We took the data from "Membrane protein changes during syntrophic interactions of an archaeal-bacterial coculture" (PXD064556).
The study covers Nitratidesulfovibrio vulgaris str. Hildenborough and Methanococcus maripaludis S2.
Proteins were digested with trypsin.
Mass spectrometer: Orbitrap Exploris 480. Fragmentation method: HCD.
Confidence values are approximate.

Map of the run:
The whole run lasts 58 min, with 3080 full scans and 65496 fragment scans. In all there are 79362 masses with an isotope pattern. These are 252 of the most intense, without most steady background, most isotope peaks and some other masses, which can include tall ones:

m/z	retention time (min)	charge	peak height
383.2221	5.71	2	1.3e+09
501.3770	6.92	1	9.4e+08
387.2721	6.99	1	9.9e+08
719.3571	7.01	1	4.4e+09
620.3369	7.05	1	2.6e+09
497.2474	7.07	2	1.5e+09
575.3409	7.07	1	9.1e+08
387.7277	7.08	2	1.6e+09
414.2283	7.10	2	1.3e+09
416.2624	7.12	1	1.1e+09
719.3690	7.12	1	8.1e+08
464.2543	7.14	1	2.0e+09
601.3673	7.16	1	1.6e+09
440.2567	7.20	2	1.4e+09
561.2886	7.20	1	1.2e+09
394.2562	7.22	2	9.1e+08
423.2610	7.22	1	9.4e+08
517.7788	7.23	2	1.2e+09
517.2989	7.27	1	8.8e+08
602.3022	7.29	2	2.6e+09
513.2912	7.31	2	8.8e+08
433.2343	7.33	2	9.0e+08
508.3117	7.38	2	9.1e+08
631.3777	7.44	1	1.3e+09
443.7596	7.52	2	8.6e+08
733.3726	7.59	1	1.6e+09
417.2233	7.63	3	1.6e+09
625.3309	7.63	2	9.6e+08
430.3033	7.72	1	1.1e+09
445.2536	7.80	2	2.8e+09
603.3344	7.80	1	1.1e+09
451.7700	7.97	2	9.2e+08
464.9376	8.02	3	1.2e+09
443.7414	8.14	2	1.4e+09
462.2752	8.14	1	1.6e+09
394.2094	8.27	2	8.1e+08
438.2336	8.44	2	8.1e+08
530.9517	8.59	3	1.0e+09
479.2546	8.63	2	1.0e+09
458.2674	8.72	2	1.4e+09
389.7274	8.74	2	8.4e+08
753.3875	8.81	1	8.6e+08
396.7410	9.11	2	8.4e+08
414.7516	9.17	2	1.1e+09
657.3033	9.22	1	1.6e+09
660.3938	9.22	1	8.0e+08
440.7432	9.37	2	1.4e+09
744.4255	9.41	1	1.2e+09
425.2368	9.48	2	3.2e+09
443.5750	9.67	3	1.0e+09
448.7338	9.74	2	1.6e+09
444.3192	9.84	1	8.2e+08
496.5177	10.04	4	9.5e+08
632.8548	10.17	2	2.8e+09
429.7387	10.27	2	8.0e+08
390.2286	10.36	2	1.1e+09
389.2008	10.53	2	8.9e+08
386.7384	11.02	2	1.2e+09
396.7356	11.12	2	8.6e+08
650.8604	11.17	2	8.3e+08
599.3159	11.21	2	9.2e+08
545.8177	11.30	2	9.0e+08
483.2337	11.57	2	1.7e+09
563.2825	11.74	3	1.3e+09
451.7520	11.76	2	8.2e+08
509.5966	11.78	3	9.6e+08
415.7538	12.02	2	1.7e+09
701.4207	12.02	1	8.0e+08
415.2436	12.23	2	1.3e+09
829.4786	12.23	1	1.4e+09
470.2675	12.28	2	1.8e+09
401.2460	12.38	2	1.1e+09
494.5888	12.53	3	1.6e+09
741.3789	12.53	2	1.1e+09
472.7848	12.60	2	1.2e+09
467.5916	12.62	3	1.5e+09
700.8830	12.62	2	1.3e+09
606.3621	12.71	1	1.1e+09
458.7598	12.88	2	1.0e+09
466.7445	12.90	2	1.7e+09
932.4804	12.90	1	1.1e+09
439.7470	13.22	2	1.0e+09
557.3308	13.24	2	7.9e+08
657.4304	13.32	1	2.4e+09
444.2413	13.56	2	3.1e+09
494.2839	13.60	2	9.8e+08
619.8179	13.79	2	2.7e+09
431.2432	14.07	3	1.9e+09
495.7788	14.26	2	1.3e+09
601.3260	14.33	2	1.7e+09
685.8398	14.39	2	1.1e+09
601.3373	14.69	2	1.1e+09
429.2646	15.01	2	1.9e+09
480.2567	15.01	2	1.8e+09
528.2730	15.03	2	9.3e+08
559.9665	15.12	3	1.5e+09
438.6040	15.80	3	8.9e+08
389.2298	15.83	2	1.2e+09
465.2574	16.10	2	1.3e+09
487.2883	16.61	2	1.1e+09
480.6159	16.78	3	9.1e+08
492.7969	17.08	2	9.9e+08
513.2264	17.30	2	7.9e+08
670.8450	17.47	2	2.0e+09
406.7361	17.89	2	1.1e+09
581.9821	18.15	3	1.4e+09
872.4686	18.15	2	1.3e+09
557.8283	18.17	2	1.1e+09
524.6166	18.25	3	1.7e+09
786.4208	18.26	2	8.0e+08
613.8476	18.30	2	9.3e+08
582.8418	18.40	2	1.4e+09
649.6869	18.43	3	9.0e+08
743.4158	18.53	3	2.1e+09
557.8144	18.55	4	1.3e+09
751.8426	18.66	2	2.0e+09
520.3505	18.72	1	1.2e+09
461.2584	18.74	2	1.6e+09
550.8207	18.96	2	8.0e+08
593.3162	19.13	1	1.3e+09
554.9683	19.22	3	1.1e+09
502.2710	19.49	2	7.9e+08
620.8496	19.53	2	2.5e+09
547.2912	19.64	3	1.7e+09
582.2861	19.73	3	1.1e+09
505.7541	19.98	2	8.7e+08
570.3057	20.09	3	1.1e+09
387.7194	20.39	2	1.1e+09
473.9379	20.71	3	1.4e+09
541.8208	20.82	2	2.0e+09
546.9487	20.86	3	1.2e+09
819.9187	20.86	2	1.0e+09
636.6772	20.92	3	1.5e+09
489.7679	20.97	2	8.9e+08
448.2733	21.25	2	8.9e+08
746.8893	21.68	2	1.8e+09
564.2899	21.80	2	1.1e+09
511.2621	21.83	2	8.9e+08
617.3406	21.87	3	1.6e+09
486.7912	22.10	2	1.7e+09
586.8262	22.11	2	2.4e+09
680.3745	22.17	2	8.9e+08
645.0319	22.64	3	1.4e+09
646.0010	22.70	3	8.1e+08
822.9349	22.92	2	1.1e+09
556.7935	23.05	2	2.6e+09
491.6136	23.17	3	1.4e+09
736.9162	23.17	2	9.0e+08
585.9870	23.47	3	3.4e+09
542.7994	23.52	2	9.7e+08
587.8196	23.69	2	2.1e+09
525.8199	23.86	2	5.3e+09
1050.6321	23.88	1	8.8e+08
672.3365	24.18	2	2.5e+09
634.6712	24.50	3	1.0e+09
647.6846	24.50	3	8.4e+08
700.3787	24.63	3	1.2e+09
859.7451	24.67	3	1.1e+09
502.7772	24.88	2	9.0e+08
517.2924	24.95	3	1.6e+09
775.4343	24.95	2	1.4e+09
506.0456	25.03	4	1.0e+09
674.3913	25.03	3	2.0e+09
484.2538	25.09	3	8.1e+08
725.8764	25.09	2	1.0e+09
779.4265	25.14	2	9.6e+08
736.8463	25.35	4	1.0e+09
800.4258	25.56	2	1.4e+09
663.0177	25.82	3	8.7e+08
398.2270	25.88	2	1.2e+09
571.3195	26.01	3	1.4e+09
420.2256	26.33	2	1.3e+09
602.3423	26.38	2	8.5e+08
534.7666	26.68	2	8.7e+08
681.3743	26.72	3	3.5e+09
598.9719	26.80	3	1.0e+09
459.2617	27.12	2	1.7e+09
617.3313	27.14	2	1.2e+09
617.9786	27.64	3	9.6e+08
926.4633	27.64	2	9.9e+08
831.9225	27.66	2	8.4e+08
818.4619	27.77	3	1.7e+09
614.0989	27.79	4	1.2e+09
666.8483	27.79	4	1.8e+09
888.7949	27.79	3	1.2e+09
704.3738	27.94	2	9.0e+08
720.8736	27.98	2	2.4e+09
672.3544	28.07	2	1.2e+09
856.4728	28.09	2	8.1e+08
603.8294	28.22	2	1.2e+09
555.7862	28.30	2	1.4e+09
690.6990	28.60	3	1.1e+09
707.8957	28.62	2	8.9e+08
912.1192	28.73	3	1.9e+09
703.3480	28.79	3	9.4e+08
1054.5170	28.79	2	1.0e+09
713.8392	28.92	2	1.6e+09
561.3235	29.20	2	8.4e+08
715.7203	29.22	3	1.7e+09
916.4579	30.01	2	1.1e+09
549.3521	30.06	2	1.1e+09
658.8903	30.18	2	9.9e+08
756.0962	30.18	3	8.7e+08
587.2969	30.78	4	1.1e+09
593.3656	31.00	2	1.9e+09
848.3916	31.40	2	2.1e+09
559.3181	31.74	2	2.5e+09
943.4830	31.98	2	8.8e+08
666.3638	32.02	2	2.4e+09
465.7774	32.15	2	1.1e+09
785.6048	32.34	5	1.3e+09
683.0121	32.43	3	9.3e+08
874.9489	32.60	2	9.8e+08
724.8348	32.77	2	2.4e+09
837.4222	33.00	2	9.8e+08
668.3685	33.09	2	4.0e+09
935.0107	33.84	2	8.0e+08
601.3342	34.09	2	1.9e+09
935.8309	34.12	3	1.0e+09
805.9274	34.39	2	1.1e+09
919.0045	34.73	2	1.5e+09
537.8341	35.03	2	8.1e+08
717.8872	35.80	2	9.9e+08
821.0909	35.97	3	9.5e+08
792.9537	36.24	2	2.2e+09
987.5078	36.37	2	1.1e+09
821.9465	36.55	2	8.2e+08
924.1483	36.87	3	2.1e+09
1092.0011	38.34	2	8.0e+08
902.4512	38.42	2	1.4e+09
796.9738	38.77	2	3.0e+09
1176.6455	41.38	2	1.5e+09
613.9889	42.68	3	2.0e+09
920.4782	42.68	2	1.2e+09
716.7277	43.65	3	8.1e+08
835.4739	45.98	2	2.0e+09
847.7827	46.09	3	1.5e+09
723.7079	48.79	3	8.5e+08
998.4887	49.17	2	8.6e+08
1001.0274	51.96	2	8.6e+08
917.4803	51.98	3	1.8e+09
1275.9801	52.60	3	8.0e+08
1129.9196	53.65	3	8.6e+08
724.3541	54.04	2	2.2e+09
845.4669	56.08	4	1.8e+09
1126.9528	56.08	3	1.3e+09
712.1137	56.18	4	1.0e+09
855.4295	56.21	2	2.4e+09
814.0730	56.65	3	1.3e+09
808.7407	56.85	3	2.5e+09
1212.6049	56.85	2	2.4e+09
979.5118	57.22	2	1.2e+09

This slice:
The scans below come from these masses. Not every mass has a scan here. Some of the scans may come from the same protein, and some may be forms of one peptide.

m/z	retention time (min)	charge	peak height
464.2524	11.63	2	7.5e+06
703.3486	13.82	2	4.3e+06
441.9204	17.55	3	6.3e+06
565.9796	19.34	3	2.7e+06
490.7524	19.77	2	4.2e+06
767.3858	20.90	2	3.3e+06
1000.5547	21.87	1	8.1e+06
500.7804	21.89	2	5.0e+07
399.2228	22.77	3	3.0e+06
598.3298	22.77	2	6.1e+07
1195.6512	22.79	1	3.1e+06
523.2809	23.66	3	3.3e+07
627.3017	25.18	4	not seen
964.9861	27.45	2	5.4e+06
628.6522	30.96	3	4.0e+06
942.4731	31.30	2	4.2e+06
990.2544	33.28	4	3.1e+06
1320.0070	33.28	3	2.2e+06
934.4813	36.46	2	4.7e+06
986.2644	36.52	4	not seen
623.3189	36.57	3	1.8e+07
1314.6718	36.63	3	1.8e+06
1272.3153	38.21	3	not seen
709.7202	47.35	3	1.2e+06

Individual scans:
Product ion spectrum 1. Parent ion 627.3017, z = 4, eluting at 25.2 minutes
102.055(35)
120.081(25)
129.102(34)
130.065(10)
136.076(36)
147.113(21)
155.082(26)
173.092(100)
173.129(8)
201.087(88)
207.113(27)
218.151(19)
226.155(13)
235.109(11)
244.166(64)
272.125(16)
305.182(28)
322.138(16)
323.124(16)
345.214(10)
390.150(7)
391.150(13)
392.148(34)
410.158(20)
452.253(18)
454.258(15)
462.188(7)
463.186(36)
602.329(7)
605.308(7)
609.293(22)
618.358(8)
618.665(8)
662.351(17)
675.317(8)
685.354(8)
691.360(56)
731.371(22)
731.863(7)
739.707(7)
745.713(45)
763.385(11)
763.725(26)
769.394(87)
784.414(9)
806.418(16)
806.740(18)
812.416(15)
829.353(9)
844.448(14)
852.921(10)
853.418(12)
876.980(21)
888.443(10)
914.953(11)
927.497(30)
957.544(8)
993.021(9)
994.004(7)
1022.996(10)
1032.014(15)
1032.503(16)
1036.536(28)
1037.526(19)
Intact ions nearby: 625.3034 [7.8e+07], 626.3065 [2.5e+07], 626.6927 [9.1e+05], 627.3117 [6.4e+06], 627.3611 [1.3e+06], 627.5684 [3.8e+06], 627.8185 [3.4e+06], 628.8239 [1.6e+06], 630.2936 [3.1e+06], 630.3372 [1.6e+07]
Putative IDs: no reliable match

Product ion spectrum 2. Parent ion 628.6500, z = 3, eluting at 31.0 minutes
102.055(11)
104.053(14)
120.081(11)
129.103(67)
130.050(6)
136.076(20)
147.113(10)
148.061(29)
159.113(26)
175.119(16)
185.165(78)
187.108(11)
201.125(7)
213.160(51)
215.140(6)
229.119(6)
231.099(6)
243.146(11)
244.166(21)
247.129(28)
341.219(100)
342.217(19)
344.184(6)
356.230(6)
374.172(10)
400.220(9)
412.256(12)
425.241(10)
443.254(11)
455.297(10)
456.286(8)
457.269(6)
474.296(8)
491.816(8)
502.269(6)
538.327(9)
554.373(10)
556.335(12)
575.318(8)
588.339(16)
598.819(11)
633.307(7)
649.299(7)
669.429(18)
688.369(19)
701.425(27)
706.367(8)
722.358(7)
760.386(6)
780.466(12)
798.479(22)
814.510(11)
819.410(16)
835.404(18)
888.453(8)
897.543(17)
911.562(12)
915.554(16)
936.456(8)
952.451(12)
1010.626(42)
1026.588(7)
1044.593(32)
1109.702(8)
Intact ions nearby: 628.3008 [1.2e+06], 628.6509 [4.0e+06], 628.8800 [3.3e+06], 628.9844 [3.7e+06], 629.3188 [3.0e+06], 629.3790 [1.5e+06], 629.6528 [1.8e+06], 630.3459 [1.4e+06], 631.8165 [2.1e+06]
Putative IDs:
- SVKPFEMLTEM(+15.99)YAPPK (80%)
- SVKPFEM(+15.99)LTEMYAPPK (20%)
From: A-type ATP synthase subunit I (atpI, Q6LYF2)
Fragment matches, assuming the first: 341.219 is y3; 129.103 is y1-H2O; 159.113 is a2; 244.166 is y2; 136.076 is immonium Y; 688.369 is b6; 819.410 is b7; 104.053 is immonium M; 412.256 is b4; 952.451 is y8; 120.081 is immonium F; 187.108 is b2; 102.055 is immonium E; 374.172 is internal PFE; 147.113 is y1; 888.453 is y8-CH4SO; 575.318 is y5; 722.358 is y6; 502.269 is internal KPFE; 344.184 is internal LTE
Likely also present: LVETLINKVVE, 2+, precursor 628.88. Ions: 148.061 is y1; 213.160 is b2; 247.129 is y2; 443.254 is b4; 474.296 is y4; 556.335 is b5; 588.339 is y5; 701.425 is y6; 814.510 is y7; 911.562 is b8; 915.554 is y8; 1010.626 is b9; 1044.593 is y9; 1109.702 is b10

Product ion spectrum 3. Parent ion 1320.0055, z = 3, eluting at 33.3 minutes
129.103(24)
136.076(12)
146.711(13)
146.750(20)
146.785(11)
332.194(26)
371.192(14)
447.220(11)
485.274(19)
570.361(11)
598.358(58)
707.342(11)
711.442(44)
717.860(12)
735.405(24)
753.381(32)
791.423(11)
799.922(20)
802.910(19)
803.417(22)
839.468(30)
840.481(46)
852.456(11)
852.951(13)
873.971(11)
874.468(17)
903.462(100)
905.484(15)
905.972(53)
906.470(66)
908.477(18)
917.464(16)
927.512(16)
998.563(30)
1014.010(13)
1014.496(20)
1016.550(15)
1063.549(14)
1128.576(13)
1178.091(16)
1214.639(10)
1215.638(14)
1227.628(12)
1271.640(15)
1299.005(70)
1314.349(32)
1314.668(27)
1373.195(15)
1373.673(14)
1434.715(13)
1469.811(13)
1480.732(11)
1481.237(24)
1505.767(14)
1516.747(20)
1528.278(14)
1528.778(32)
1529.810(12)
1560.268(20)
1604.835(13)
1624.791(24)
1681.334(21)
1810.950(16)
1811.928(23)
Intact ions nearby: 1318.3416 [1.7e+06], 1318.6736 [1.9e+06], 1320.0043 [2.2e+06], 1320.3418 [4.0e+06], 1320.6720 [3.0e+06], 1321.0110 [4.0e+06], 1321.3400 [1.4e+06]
Putative IDs:
- KVQEIIESASEGYAVVEVSEPDEPVEKIPVM(+15.99)LDNAK (99%)
From: A-type ATP synthase subunit I (atpI, Q6LYF2)
Fragment matches: 903.462 is y8; 906.470 is y16 2+ iso1; 598.358 is b5; 905.972 is y16 2+; 840.481 is b7; 711.442 is b6; 1528.778 is b28 2+ iso1; 753.381 is b14 2+; 1314.349 is p-NH3 3+; 839.468 is y8-CH4SO; 998.563 is b9; 332.194 is y3; 129.103 is y1-H2O; 735.405 is y13 2+; 1481.237 is y27 2+ iso1; 803.417 is b15 2+ iso1; 799.922 is y14 2+; 485.274 is b4; 802.910 is b15 2+; 874.468 is y16-CH4SO 2+ iso1; 1810.950 is y16; 927.512 is b8; 1271.640 is b12; 1016.550 is y9; 1505.767 is b14; 371.192 is internal QEI; 1063.549 is y19 2+; 1528.278 is b28 2+; 1215.638 is b11 iso1; 1014.010 is y18 2+; 1469.811 is y13; 852.951 is b16 2+ iso1; 1434.715 is b13; 1604.835 is b15; 136.076 is immonium Y; 717.860 is b13 2+; 447.220 is y4; 791.423 is y14-NH3 2+; 570.361 is a5; 1480.732 is y27 2+; 873.971 is y16-CH4SO 2+; 852.456 is b16 2+; 707.342 is y6; 1214.639 is b11

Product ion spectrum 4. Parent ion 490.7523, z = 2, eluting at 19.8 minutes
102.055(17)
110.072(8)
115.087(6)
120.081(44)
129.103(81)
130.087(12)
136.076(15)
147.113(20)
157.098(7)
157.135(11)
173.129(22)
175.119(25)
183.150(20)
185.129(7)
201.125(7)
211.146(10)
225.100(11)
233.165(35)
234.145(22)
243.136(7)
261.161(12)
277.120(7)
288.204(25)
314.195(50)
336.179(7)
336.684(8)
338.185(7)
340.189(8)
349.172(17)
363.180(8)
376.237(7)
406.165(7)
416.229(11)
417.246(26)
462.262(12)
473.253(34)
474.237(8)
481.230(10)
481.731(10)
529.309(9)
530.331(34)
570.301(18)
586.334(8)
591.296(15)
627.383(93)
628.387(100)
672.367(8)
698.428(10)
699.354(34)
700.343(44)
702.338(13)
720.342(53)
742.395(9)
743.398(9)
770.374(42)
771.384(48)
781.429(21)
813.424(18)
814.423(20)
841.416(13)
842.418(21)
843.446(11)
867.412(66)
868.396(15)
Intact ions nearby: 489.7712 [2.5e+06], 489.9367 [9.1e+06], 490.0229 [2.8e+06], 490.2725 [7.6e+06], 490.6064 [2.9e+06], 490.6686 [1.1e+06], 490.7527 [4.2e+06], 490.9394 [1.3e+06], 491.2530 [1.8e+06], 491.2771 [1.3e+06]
Putative IDs:
- IFEEIDSK (99%)
From: NurA domain-containing protein (MMP1209, Q6LXY5)
Fragment matches: 129.103 is y1-H2O; 867.412 is y7; 720.342 is y6; 120.081 is immonium F; 233.165 is a2; 234.145 is y2; 147.113 is y1; 102.055 is immonium E; 349.172 is y3; 591.296 is y5; 702.338 is y6-H2O; 462.262 is y4; 261.161 is b2; 130.087 is y1-NH3

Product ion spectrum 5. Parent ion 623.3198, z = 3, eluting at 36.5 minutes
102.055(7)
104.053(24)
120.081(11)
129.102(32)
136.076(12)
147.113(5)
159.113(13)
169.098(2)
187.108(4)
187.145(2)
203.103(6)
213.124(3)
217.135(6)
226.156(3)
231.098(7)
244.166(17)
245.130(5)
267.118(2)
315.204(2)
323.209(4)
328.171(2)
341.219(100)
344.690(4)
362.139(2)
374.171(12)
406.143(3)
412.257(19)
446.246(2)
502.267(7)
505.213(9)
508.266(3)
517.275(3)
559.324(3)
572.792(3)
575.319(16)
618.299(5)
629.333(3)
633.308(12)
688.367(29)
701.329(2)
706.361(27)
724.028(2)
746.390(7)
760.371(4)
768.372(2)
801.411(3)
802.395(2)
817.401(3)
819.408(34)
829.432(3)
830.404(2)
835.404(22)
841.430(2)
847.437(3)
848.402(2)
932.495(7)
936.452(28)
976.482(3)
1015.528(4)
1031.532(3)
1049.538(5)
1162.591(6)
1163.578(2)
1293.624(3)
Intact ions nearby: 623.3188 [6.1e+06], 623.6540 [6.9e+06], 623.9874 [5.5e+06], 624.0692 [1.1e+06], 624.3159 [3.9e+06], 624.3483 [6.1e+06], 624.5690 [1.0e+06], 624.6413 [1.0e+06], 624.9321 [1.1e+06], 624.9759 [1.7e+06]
Putative IDs:
- SVKPFEMLTEMYAPPK (99%)
From: A-type ATP synthase subunit I (atpI, Q6LYF2)
Fragment matches: 341.219 is y3; 819.408 is b7; 129.102 is y1-H2O; 688.367 is b6; 936.452 is y8; 706.361 is y6; 104.053 is immonium M; 835.404 is y7; 412.257 is b4; 244.166 is y2; 575.319 is y5; 159.113 is a2; 374.171 is internal PFE; 136.076 is immonium Y; 120.081 is immonium F; 505.213 is internal PFEM; 102.055 is immonium E; 231.098 is internal TE; 502.267 is internal KPFE; 932.495 is b8; 217.135 is internal PF-CO; 203.103 is internal TE-CO; 1162.591 is b10; 147.113 is y1; 618.299 is internal PFEML; 1049.538 is y9; 245.130 is internal PF; 344.690 is b6 2+; 187.108 is b2; 1015.528 is b9-H2O; 323.209 is y3-H2O; 226.156 is y2-H2O; 572.792 is b10-H2O 2+; 1031.532 is y9-H2O; 1293.624 is b11; 517.275 is b9 2+; 508.266 is b9-H2O 2+; 559.324 is b5; 817.401 is y7-H2O; 169.098 is b2-H2O; 841.430 is y14 2+; 768.372 is y13-H2O 2+; 315.204 is b3; 362.139 is internal TEM

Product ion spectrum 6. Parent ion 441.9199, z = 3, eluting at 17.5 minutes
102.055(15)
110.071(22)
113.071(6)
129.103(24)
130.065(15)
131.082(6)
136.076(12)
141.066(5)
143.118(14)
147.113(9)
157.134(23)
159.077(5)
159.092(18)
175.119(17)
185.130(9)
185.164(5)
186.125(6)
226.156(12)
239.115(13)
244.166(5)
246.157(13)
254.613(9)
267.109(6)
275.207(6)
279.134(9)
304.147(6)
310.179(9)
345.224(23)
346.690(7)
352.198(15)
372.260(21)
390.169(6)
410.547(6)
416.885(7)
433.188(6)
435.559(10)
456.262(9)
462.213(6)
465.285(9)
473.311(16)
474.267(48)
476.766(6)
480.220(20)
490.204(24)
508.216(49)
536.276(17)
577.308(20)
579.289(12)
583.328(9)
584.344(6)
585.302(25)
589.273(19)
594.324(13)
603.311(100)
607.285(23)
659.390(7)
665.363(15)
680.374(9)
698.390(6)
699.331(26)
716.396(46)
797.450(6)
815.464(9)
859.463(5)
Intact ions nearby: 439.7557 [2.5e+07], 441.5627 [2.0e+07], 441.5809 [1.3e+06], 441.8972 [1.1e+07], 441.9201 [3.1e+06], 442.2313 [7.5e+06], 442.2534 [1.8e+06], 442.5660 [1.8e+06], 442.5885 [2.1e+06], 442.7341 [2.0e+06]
Putative IDs:
- THLIEAWTPKK (99%)
From: A-type ATP synthase subunit I (atpI, Q6LYF2)
Fragment matches: 129.103 is y1-H2O; 110.071 is immonium H; 372.260 is y3; 159.092 is immonium W; 473.311 is y4; 665.363 is b6; 352.198 is b3; 102.055 is immonium E; 594.324 is b5; 239.115 is b2; 465.285 is b4; 147.113 is y1; 659.390 is y5; 275.207 is y2; 859.463 is y7

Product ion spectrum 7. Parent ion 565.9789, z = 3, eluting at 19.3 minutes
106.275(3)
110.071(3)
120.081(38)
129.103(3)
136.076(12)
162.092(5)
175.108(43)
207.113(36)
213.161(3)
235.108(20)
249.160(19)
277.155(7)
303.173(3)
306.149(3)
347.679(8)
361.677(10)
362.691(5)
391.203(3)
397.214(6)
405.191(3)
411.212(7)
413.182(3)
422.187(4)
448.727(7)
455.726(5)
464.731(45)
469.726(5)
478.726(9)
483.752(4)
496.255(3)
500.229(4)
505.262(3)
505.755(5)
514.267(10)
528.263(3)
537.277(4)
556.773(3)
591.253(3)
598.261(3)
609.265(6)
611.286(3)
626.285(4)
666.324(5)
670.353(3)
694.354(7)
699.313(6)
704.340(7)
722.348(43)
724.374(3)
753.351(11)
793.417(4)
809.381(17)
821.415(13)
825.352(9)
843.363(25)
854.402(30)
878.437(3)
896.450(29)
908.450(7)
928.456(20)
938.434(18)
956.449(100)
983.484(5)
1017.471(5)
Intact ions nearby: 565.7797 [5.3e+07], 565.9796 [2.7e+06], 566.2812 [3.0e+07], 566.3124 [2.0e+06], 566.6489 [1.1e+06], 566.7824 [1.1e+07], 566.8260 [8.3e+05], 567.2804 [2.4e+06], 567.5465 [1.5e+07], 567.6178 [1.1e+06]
Putative IDs:
- TDRTHLIEAWTPKK (60%)
From: A-type ATP synthase subunit I (atpI, Q6LYF2), if the peptide is right
Fragment matches: 362.691 is b6 2+; 483.752 is b8 2+; 110.071 is immonium H; 724.374 is b6; 611.286 is b5; 129.103 is y1-H2O; 306.149 is b5 2+

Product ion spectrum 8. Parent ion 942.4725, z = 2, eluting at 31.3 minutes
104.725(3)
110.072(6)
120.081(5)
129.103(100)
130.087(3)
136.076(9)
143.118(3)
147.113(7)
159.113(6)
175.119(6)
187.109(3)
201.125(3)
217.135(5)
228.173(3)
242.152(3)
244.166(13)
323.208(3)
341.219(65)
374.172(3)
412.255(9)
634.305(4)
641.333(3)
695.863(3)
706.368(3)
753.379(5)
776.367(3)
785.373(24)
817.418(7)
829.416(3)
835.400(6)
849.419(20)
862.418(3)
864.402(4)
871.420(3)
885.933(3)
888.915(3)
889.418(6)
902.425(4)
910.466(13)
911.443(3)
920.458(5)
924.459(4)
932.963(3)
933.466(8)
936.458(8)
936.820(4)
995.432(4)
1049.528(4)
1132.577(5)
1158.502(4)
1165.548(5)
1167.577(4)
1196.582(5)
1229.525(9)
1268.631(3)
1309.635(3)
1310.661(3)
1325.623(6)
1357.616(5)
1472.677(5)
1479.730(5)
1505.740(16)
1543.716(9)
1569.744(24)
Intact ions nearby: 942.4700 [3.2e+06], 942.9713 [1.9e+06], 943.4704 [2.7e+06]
Compared with scan 5, the neutral mass is about 15.99 Da heavier. The peaks in common include scan 5's b2, b4, y1, y2, y3, y6 and y8. Moved by the same mass, divided by the ion's charge: that scan's b7 to 835.400, b11 to 1309.635, y14 2+ to 849.419.
Putative IDs:
- SVKPFEM(+15.99)LTEMYAPPK (99%)
From: A-type ATP synthase subunit I (atpI, Q6LYF2)
Fragment matches: 129.103 is y1-H2O; 341.219 is y3; 785.373 is y13 2+; 1569.744 is y13; 849.419 is y14 2+; 1505.740 is y13-CH4SO; 244.166 is y2; 910.466 is p-CH4SO 2+; 136.076 is immonium Y; 412.255 is b4; 1543.716 is b13; 933.466 is p-H2O 2+; 936.458 is y8; 817.418 is y14-CH4SO 2+; 147.113 is y1; 159.113 is a2; 835.400 is b7; 1325.623 is y11; 1196.582 is y10; 753.379 is y13-CH4SO 2+; 1479.730 is b13-CH4SO; 1472.677 is b12; 120.081 is immonium F; 1132.577 is y10-CH4SO; 1049.528 is b9; 1309.635 is b11; 323.208 is y3-H2O; 776.367 is y13-H2O 2+; 228.173 is internal VK; 187.109 is b2; 374.172 is internal PFE; 706.368 is y6; 130.087 is y1-NH3

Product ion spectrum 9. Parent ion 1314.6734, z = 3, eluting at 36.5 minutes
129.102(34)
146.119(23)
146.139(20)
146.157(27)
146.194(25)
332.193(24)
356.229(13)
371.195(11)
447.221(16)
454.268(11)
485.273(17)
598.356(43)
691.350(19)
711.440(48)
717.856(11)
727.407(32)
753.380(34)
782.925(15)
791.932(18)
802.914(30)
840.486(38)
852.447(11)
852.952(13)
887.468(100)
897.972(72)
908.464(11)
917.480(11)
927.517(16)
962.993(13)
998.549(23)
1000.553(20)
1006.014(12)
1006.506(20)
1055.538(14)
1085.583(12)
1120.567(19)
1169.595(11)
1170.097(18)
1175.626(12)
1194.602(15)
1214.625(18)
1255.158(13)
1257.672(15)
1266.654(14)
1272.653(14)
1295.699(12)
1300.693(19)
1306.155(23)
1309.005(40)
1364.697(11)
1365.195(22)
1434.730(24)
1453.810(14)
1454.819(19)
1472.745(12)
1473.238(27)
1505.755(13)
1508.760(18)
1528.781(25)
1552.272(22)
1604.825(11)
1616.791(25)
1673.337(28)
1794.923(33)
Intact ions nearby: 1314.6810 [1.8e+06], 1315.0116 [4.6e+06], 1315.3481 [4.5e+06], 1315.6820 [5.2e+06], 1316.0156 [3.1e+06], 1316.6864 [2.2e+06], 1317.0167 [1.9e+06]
Relative to scan 3, this peptide measures about 16.00 Da lighter. Recurring here: that scan's b13 2+, b14, b14 2+, b15, b15 2+, b16 2+, y3 and y4. Moved by the same mass, divided by the ion's charge: that scan's y6 to 691.350, y8 to 887.468, y9 to 1000.553, y13 to 1453.810, y13 2+ to 727.407.
Putative IDs:
- KVQEIIESASEGYAVVEVSEPDEPVEKIPVMLDNAK (99%)
From: A-type ATP synthase subunit I (atpI, Q6LYF2)
Fragment matches: 887.468 is y8; 897.972 is y16 2+; 711.440 is b6; 598.356 is b5; 1309.005 is p-NH3 3+; 840.486 is b7; 753.380 is b14 2+; 129.102 is y1-H2O; 1794.923 is y16; 727.407 is y13 2+; 802.914 is b15 2+; 1473.238 is y27 2+ iso1; 1434.730 is b13; 332.193 is y3; 998.549 is b9; 1365.195 is y25 2+ iso1; 1000.553 is y9; 691.350 is y6; 1454.819 is y13 iso1; 791.932 is y14 2+; 1170.097 is y21 2+ iso1; 1214.625 is b11; 485.273 is b4; 927.517 is b8; 447.221 is y4; 782.925 is y14-H2O 2+; 1055.538 is y19 2+; 1453.810 is y13; 356.229 is b3; 852.952 is b16 2+ iso1; 1505.755 is b14; 1006.014 is y18 2+; 1472.745 is y27 2+; 1085.583 is b10; 908.464 is b17-NH3 2+; 1364.697 is y25 2+; 852.447 is b16 2+; 371.195 is internal QEI; 717.856 is b13 2+; 1169.595 is y21 2+; 454.268 is internal PVEK; 1604.825 is b15

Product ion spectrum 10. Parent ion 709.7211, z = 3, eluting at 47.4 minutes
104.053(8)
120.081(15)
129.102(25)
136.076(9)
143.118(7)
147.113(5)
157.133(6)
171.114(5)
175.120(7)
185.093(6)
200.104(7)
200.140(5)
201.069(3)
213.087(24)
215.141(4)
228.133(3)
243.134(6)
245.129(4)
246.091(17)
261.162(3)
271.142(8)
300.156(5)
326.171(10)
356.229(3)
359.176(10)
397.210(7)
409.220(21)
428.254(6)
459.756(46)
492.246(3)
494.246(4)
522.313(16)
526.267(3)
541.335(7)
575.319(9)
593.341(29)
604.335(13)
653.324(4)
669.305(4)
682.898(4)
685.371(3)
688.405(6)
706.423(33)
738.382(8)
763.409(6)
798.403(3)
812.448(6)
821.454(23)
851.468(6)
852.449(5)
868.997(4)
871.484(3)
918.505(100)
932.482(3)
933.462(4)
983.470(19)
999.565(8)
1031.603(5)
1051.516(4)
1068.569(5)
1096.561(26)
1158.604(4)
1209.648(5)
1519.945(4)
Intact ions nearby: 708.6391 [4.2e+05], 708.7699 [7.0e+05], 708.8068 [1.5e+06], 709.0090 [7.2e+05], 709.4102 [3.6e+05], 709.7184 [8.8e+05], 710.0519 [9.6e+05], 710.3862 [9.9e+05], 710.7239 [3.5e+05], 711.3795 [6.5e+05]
Putative IDs:
- MNIYFKDALIPDLAIFSR (99%)
From: NurA domain-containing protein (MMP1209, Q6LXY5)
Fragment matches: 918.505 is y8; 459.756 is y8 2+; 706.423 is y6; 593.341 is y5; 1096.561 is b9; 213.087 is internal PD; 821.454 is y7; 409.220 is y3; 983.470 is b8; 246.091 is b2; 522.313 is y4; 120.081 is immonium F; 359.176 is b3; 326.171 is internal IPD; 136.076 is immonium Y; 104.053 is immonium M; 175.120 is y1; 397.210 is internal PDLA; 428.254 is internal KDAL; 185.093 is internal PD-CO; 688.405 is y6-H2O; 1209.648 is b10; 200.140 is internal NI-CO; 1031.603 is y9; 300.156 is internal DAL; 245.129 is y2-NH3; 669.305 is b5; 261.162 is internal IF; 228.133 is internal NI

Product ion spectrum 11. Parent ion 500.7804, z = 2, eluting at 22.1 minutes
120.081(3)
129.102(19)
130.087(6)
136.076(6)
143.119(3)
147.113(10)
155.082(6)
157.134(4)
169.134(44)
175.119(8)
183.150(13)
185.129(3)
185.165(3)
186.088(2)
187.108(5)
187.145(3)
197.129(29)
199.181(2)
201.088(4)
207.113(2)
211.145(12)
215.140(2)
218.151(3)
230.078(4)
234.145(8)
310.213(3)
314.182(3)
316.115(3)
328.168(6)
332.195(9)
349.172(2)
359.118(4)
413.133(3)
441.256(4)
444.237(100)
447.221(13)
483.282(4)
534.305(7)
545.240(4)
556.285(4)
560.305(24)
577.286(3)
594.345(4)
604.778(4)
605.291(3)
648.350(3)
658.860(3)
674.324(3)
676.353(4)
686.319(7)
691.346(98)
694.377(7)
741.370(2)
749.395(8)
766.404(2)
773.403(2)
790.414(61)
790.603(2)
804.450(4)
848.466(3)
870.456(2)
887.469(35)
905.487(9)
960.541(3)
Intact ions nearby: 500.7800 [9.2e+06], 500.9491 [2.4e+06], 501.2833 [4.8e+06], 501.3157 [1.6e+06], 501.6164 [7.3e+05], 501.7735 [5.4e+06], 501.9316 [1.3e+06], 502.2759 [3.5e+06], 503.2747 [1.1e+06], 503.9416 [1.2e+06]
Relative to scan 9, this peptide measures about 2941.45 Da lighter. The peaks in common include that scan's y3, y4, y6 and y8.
Putative IDs:
- IPVMLDNAK (99%)
From: A-type ATP synthase subunit I (atpI, Q6LYF2)
Fragment matches: 444.237 is y8 2+; 691.346 is y6; 790.414 is y7; 169.134 is internal PV-CO; 887.469 is y8; 197.129 is internal PV; 560.305 is y5; 129.102 is y1-H2O; 447.221 is y4; 183.150 is a2; 211.145 is b2; 147.113 is y1; 332.195 is y3; 328.168 is internal PVM; 130.087 is y1-NH3; 230.078 is internal DN; 441.256 is b4; 556.285 is internal PVMLD; 218.151 is y2; 310.213 is b3; 314.182 is y3-H2O; 674.324 is y6-NH3; 186.088 is internal NA
Likely also present: IAELNGVKVIDDSK, 3+, precursor 500.95. Ions: 185.129 is b2; 234.145 is y2; 349.172 is y3; 577.286 is y5; 676.353 is y6; 804.450 is y7; 960.541 is y9

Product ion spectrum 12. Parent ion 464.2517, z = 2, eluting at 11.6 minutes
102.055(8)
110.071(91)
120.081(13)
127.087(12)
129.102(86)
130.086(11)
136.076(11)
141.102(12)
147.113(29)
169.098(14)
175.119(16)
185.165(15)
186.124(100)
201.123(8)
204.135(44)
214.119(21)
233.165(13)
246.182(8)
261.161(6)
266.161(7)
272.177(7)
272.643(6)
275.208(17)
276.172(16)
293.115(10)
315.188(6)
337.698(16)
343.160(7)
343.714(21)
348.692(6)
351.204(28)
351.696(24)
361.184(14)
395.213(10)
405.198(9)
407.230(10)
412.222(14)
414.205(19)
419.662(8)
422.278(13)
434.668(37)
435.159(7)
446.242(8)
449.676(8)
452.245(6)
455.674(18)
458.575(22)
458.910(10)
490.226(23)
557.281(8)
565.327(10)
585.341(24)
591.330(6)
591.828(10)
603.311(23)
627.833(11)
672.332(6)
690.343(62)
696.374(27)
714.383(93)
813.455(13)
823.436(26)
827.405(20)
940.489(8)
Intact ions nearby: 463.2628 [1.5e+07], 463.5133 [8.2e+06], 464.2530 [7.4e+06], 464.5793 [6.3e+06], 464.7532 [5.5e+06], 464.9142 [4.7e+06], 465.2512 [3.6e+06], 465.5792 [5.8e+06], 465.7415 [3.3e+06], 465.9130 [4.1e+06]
Putative IDs:
- NVEYFKK (99%)
From: NurA domain-containing protein (MMP1209, Q6LXY5)
Fragment matches: 186.124 is a2; 714.383 is y5; 129.102 is y1-H2O; 147.113 is y1; 696.374 is y5-H2O; 585.341 is y4; 214.119 is b2; 275.208 is y2; 813.455 is y6; 422.278 is y3; 120.081 is immonium F; 130.086 is y1-NH3; 136.076 is immonium Y; 407.230 is y6 2+; 102.055 is immonium E; 343.160 is b3; 348.692 is y5-H2O 2+

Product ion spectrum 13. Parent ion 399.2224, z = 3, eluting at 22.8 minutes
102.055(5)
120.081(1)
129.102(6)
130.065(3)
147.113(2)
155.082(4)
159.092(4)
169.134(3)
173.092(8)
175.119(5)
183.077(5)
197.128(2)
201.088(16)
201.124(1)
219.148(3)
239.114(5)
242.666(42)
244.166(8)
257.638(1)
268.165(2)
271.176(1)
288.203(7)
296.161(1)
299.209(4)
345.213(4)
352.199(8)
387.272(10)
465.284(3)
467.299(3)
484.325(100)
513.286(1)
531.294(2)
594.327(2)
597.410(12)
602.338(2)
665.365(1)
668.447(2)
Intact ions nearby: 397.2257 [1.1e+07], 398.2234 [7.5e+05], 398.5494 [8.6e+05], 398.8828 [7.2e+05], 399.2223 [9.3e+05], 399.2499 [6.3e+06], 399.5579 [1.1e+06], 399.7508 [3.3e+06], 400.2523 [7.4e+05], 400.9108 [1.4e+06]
Compared with scan 6, the neutral mass is about 128.09 Da lighter. The peaks in common include scan 6's b2, b3, b4, b5, b6 and y1. Moved by the same mass: that scan's y3 to 244.166 (y2 here), y4 to 345.213 (y3 here), y5 to 531.294 (y4 here).
Putative IDs:
- THLIEAWTPK (90%)
From: A-type ATP synthase subunit I (atpI, Q6LYF2)
Fragment matches: 352.199 is b3; 244.166 is y2; 129.102 is y1-H2O; 102.055 is immonium E; 239.114 is b2; 345.213 is y3; 159.092 is immonium W; 465.284 is b4; 147.113 is y1; 594.327 is b5; 531.294 is y4; 513.286 is y4-H2O; 257.638 is y4-NH3 2+; 665.365 is b6
Likely also present: EALPVLR, 2+, precursor 399.25. Ions: 175.119 is y1; 201.088 is b2; 288.203 is y2; 387.272 is y3; 484.325 is y4; 597.410 is y5; 668.447 is y6

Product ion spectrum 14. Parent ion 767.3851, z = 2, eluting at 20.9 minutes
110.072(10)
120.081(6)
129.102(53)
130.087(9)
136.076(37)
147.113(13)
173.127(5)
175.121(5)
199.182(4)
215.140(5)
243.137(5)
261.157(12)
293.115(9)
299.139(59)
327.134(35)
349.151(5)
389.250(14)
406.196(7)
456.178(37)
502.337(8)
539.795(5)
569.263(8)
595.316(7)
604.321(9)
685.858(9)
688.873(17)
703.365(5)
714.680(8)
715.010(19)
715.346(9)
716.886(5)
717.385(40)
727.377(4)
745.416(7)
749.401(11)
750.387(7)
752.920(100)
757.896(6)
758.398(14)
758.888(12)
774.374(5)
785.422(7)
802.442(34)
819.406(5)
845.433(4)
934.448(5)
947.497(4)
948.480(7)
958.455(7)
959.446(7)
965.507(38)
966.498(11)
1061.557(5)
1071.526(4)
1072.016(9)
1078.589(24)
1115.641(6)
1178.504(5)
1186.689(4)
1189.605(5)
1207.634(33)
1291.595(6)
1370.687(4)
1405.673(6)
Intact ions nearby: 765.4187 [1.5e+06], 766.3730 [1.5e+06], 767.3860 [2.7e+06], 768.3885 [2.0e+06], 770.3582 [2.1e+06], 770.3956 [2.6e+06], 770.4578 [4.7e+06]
Putative IDs:
- YYELYGNEIKNK (99%)
From: NurA domain-containing protein (MMP1209, Q6LXY5)
Fragment matches: 299.139 is a2; 129.102 is y1-H2O; 965.507 is y8; 136.076 is immonium Y; 456.178 is b3; 327.134 is b2; 802.442 is y7; 1207.634 is y10; 1078.589 is y9; 389.250 is y3; 147.113 is y1; 261.157 is y2; 604.321 is y10 2+; 293.115 is internal YE; 685.858 is y11 2+; 130.087 is y1-NH3; 569.263 is b4; 502.337 is y4; 745.416 is y6; 595.316 is y10-H2O 2+; 406.196 is internal YEL; 785.422 is y7-NH3; 948.480 is y8-NH3; 215.140 is internal EL-CO; 539.795 is y9 2+; 243.137 is internal EL; 1061.557 is y9-NH3; 1370.687 is y11; 947.497 is y8-H2O

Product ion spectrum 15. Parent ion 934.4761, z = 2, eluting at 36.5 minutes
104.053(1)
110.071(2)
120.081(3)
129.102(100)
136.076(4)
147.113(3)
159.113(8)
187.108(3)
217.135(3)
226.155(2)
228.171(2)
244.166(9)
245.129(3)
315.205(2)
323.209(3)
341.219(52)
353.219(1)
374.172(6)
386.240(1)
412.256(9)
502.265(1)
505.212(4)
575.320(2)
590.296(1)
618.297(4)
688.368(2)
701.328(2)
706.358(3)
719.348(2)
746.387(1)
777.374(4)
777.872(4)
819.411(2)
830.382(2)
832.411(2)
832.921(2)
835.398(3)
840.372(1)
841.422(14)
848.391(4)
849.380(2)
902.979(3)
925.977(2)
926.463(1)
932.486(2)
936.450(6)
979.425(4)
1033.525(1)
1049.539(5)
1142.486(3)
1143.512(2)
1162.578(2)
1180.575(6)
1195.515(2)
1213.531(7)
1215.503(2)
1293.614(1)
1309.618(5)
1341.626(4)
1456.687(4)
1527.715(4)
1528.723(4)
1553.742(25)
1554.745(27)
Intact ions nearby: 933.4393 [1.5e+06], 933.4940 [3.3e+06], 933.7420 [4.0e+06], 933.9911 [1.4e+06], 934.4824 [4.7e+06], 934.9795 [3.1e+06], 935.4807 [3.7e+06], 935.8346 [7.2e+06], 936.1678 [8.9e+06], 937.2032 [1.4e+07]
Same neutral mass as scan 5, in a different charge state and at about the same time. Recurring here: scan 5's y2, y3, y5, y6, y7, y8, y9 and y14 2+.
Putative IDs:
- SVKPFEMLTEMYAPPK (99%)
From: A-type ATP synthase subunit I (atpI, Q6LYF2)
Fragment matches: 129.102 is y1-H2O; 341.219 is y3; 1554.745 is y13 iso1; 1553.742 is y13; 841.422 is y14 2+; 244.166 is y2; 412.256 is b4; 159.113 is a2; 374.172 is internal PFE; 936.450 is y8; 1180.575 is y10; 1309.618 is y11; 1049.539 is y9; 1456.687 is b12; 505.212 is internal PFEM; 777.872 is y13 2+ iso1; 618.297 is internal PFEML; 1528.723 is b13 iso1; 1527.715 is b13; 136.076 is immonium Y; 777.374 is y13 2+; 217.135 is internal PF-CO; 245.129 is internal PF; 706.358 is y6; 323.209 is y3-H2O; 187.108 is b2; 120.081 is immonium F; 835.398 is y7; 147.113 is y1; 688.368 is b6; 226.155 is y2-H2O; 228.171 is internal VK; 315.205 is b3; 1162.578 is b10; 575.320 is y5; 819.411 is b7; 719.348 is internal PFEMLT; 832.411 is y14-H2O 2+; 932.486 is b8; 1293.614 is b11; 104.053 is immonium M; 502.265 is internal KPFE

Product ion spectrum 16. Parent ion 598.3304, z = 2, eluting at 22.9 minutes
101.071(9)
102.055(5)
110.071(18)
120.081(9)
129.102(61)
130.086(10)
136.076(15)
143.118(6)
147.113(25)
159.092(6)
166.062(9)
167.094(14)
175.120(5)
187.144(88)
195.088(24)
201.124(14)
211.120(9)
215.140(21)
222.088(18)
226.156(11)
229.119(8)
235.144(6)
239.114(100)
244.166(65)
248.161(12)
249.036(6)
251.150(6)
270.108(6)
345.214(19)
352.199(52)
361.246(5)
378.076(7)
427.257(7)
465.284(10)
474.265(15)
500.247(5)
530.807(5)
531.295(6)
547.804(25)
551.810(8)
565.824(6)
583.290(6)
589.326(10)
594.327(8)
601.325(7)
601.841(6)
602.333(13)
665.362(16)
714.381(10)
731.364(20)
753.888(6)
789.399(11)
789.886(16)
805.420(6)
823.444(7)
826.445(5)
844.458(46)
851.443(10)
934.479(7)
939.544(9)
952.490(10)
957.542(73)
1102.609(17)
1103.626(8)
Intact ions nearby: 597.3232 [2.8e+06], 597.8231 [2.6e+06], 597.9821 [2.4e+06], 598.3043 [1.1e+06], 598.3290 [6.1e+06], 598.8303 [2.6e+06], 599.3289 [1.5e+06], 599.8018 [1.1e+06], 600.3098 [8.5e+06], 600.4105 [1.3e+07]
The same neutral mass as scan 13, at another charge and at about the same time. Recurring here: that scan's b3, b4, b5, b6, y1, y2, y3 and y4.
Putative IDs:
- THLIEAWTPK (99%)
From: A-type ATP synthase subunit I (atpI, Q6LYF2)
Fragment matches: 239.114 is b2; 957.542 is y8; 244.166 is y2; 129.102 is y1-H2O; 352.199 is b3; 844.458 is y7; 547.804 is y9 2+; 147.113 is y1; 345.214 is y3; 110.071 is immonium H; 665.362 is b6; 602.333 is y5; 226.156 is y2-H2O; 465.284 is b4; 952.490 is b8; 589.326 is p-H2O 2+; 851.443 is b7; 130.086 is y1-NH3; 211.120 is a2; 594.327 is b5; 934.479 is b8-H2O; 823.444 is a7; 427.257 is internal LIEA; 531.295 is y4; 159.092 is immonium W; 251.150 is internal HL; 102.055 is immonium E; 826.445 is y7-H2O

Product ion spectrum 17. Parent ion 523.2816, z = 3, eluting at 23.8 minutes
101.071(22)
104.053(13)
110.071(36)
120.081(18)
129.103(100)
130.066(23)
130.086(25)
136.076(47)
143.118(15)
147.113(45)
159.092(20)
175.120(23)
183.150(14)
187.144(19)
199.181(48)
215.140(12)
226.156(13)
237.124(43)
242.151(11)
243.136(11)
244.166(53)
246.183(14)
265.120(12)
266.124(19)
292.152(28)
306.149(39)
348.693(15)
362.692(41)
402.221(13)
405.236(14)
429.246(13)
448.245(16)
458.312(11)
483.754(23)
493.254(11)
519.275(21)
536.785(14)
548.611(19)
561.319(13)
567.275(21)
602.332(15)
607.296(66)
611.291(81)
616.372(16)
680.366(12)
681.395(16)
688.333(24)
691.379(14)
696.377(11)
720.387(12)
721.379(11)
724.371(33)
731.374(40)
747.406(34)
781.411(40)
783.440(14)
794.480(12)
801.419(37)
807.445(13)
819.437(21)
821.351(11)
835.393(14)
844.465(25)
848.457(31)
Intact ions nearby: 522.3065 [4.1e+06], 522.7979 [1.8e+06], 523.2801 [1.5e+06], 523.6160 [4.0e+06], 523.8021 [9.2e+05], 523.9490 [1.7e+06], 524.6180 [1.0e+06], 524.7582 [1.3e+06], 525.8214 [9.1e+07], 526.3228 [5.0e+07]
Against scan 16, the neutral mass is about 372.18 Da heavier. Recurring here: that scan's y1, y2, y5 and y7. Moved by the same mass: that scan's b2 to 611.291 (b5 here), b3 to 724.371 (b6 here).
Putative IDs:
- TDRTHLIEAWTPK (99%)
From: A-type ATP synthase subunit I (atpI, Q6LYF2)
Fragment matches: 129.103 is y1-H2O; 611.291 is b5; 244.166 is y2; 147.113 is y1; 362.692 is b6 2+; 731.374 is y6; 306.149 is b5 2+; 110.071 is immonium H; 724.371 is b6; 844.465 is y7; 130.086 is y1-NH3; 483.754 is b8 2+; 519.275 is b9 2+; 159.092 is immonium W; 602.332 is y5; 226.156 is y2-H2O; 696.377 is a6

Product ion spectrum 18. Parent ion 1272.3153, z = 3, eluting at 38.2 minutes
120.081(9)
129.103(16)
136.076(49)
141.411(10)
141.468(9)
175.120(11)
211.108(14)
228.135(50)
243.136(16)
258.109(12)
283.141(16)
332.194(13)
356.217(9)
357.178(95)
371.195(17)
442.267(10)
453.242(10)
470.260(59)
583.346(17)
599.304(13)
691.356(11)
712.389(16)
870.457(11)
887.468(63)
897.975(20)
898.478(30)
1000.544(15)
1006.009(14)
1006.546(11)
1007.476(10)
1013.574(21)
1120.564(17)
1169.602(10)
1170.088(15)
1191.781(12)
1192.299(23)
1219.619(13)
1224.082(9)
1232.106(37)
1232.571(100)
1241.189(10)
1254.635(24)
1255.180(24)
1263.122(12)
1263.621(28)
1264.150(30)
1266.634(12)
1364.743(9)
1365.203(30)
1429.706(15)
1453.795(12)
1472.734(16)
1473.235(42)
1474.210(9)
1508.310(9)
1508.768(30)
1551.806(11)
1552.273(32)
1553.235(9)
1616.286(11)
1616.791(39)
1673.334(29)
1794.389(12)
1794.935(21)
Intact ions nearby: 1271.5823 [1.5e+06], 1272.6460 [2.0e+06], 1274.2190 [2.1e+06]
Putative IDs:
- VQEIIESASEGYAVVEVSEPDEPVEKIPVMLDNAK picked at isotope +1 (90%)
From: A-type ATP synthase subunit I (atpI, Q6LYF2)
Fragment matches: 357.178 is b3; 887.468 is y8; 470.260 is b4; 228.135 is b2; 136.076 is immonium Y; 1473.235 is y27 2+ iso1; 1616.791 is y30 2+ iso1; 898.478 is y16 2+ iso1; 1794.935 is y16; 897.975 is y16 2+; 583.346 is b5; 371.195 is internal QEI; 129.103 is y1-H2O; 1472.734 is y27 2+; 712.389 is b6; 1000.544 is y9; 211.108 is b2-NH3; 1006.009 is y18 2+; 332.194 is y3; 1616.286 is y30 2+; 870.457 is b8; 1169.602 is y21 2+; 442.267 is a4; 356.217 is internal EII

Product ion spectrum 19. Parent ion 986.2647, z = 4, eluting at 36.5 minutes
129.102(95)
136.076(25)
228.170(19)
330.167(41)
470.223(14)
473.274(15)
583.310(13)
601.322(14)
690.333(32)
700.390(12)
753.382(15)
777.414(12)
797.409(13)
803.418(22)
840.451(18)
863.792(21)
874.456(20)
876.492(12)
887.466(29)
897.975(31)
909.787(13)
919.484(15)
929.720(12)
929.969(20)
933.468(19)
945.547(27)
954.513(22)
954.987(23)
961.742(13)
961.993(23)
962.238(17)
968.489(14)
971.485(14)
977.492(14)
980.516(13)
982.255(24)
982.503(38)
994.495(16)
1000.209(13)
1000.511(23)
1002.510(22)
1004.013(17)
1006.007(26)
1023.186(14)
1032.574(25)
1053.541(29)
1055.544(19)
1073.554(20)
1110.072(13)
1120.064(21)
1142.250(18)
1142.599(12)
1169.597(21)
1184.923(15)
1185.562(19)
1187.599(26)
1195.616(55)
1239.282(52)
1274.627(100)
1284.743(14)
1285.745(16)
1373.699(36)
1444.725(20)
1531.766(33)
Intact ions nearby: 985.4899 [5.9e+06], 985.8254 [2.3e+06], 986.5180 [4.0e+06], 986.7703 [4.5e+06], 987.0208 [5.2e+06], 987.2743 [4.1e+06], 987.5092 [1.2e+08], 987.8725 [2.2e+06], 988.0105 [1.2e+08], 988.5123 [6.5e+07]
The same neutral mass as scan 9, at another charge and at about the same time. Shared peaks include that scan's b14 2+, y8, y16 2+, y18 2+, y19 2+ and y21 2+.
Putative IDs:
- KVQEIIESASEGYAVVEVSEPDEPVEKIPVMLDNAK (60%)
From: A-type ATP synthase subunit I (atpI, Q6LYF2), if the peptide is right
Fragment matches: 129.102 is y1-H2O; 897.975 is y16 2+; 887.466 is y8; 1006.007 is y18 2+; 136.076 is immonium Y; 1169.597 is y21 2+; 1120.064 is y20 2+; 228.170 is b2; 1055.544 is y19 2+; 753.382 is b14 2+

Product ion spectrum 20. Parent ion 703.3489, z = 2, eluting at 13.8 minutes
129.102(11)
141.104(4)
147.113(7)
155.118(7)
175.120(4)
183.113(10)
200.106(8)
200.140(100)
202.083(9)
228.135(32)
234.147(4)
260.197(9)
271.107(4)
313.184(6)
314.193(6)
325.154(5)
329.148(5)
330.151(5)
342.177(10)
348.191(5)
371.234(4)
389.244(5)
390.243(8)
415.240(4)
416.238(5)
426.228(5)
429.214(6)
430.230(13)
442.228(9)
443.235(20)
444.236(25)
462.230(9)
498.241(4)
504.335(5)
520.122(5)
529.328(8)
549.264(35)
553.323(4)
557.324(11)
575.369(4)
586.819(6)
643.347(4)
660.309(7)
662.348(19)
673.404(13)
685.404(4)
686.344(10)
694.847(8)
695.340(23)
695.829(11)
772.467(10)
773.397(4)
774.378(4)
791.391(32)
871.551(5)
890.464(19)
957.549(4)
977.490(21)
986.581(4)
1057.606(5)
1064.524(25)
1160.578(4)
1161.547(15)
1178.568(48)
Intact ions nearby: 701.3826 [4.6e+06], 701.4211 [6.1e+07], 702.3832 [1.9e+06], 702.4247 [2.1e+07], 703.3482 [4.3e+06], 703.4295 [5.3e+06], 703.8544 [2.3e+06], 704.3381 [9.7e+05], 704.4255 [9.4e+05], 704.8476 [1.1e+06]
Putative IDs:
- NINSSVEISNNSK (99%)
From: NurA domain-containing protein (MMP1209, Q6LXY5)
Fragment matches: 200.140 is a2; 1178.568 is y11; 549.264 is y5; 791.391 is y7; 228.135 is b2; 1064.524 is y10; 977.490 is y9; 662.348 is y6; 890.464 is y8; 1161.547 is y11-NH3; 129.102 is y1-H2O; 342.177 is b3; 462.230 is y4; 202.083 is internal NS; 147.113 is y1; 429.214 is b4; 348.191 is y3; 325.154 is b3-NH3; 234.147 is y2

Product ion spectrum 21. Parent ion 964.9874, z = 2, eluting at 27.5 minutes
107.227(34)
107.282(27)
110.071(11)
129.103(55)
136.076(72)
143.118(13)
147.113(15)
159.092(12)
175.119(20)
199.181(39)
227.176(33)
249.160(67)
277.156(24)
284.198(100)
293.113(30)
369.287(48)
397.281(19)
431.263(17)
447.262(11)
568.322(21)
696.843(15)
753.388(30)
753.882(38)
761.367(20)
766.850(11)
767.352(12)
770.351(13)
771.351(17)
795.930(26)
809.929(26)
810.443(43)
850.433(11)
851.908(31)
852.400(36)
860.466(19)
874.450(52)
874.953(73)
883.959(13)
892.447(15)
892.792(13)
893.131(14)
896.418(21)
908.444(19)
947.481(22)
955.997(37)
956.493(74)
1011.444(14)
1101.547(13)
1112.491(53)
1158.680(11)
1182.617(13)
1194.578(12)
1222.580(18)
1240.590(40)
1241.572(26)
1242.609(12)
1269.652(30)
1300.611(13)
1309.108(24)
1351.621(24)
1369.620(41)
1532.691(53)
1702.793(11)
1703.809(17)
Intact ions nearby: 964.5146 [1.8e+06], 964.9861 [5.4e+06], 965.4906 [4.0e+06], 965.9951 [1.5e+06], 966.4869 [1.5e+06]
Putative IDs:
- LLGIYEKTDRDSNLEY (50%)
- ILGIYEKTDRDSNLEY (50%)
From: NurA domain-containing protein (MMP1209, Q6LXY5)
Fragment matches, assuming the first: 284.198 is b3; 874.953 is b15 2+ iso1; 136.076 is immonium Y; 249.160 is internal IY-CO; 1532.691 is y12; 1112.491 is y9; 874.450 is b15 2+; 369.287 is a4; 1369.620 is y11; 1240.590 is y10; 199.181 is a2; 227.176 is b2; 851.908 is y14 2+; 293.113 is y2-H2O; 753.388 is b13 2+; 809.929 is b14 2+; 1351.621 is y11-H2O; 277.156 is internal IY; 896.418 is y7; 397.281 is b4; 908.444 is y15 2+; 1222.580 is y10-H2O; 1703.809 is y14 iso1; 1011.444 is y8; 767.352 is y12 2+ iso1; 1702.793 is y14; 447.262 is internal LGIY; 766.850 is y12 2+

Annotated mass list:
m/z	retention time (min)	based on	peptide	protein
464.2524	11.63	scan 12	NVEYFKK	NurA domain-containing protein (Q6LXY5)
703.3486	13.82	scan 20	NINSSVEISNNSK	NurA domain-containing protein (Q6LXY5)
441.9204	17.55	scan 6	THLIEAWTPKK	atpI
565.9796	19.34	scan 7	TDRTHLIEAWTPKK (uncertain)	atpI, if the peptide is right
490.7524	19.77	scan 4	IFEEIDSK	NurA domain-containing protein (Q6LXY5)
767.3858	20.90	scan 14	YYELYGNEIKNK	NurA domain-containing protein (Q6LXY5)
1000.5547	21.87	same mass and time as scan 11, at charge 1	IPVMLDNAK	atpI
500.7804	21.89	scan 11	IPVMLDNAK	atpI
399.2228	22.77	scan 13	THLIEAWTPK	atpI
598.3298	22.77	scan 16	THLIEAWTPK	atpI
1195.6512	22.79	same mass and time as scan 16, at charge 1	THLIEAWTPK	atpI
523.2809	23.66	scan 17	TDRTHLIEAWTPK	atpI
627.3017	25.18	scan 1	unknown	-
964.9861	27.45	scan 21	LLGIYEKTDRDSNLEY (I or L uncertain)	NurA domain-containing protein (Q6LXY5)
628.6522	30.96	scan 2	SVKPFEMLTEM(+15.99)YAPPK (site uncertain)	atpI
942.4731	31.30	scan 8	SVKPFEM(+15.99)LTEMYAPPK	atpI
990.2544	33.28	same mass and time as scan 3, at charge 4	KVQEIIESASEGYAVVEVSEPDEPVEKIPVM(+15.99)LDNAK	atpI
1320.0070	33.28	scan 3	KVQEIIESASEGYAVVEVSEPDEPVEKIPVM(+15.99)LDNAK	atpI
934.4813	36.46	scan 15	SVKPFEMLTEMYAPPK	atpI
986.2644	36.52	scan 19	KVQEIIESASEGYAVVEVSEPDEPVEKIPVMLDNAK (uncertain)	atpI, if the peptide is right
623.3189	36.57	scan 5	SVKPFEMLTEMYAPPK	atpI
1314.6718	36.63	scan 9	KVQEIIESASEGYAVVEVSEPDEPVEKIPVMLDNAK	atpI
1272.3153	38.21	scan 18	VQEIIESASEGYAVVEVSEPDEPVEKIPVMLDNAK picked at isotope +1	atpI
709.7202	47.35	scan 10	MNIYFKDALIPDLAIFSR	NurA domain-containing protein (Q6LXY5)

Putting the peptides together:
- Scans 2, 3, 5, 6, 8, 9, 11, 13, 15, 16, 17 and 18: 7 peptides of A-type ATP synthase subunit I (atpI, Q6LYF2). These scans cover residues 304-317 and 321-372 of its 686 residues. Scans 7 and 19 may belong here too.
- Scans 4, 10, 12, 14, 20 and 21: 6 peptides of NurA domain-containing protein (MMP1209, Q6LXY5). These scans cover residues 156-188, 225-242, 266-272 and 342-357 of its 357 residues.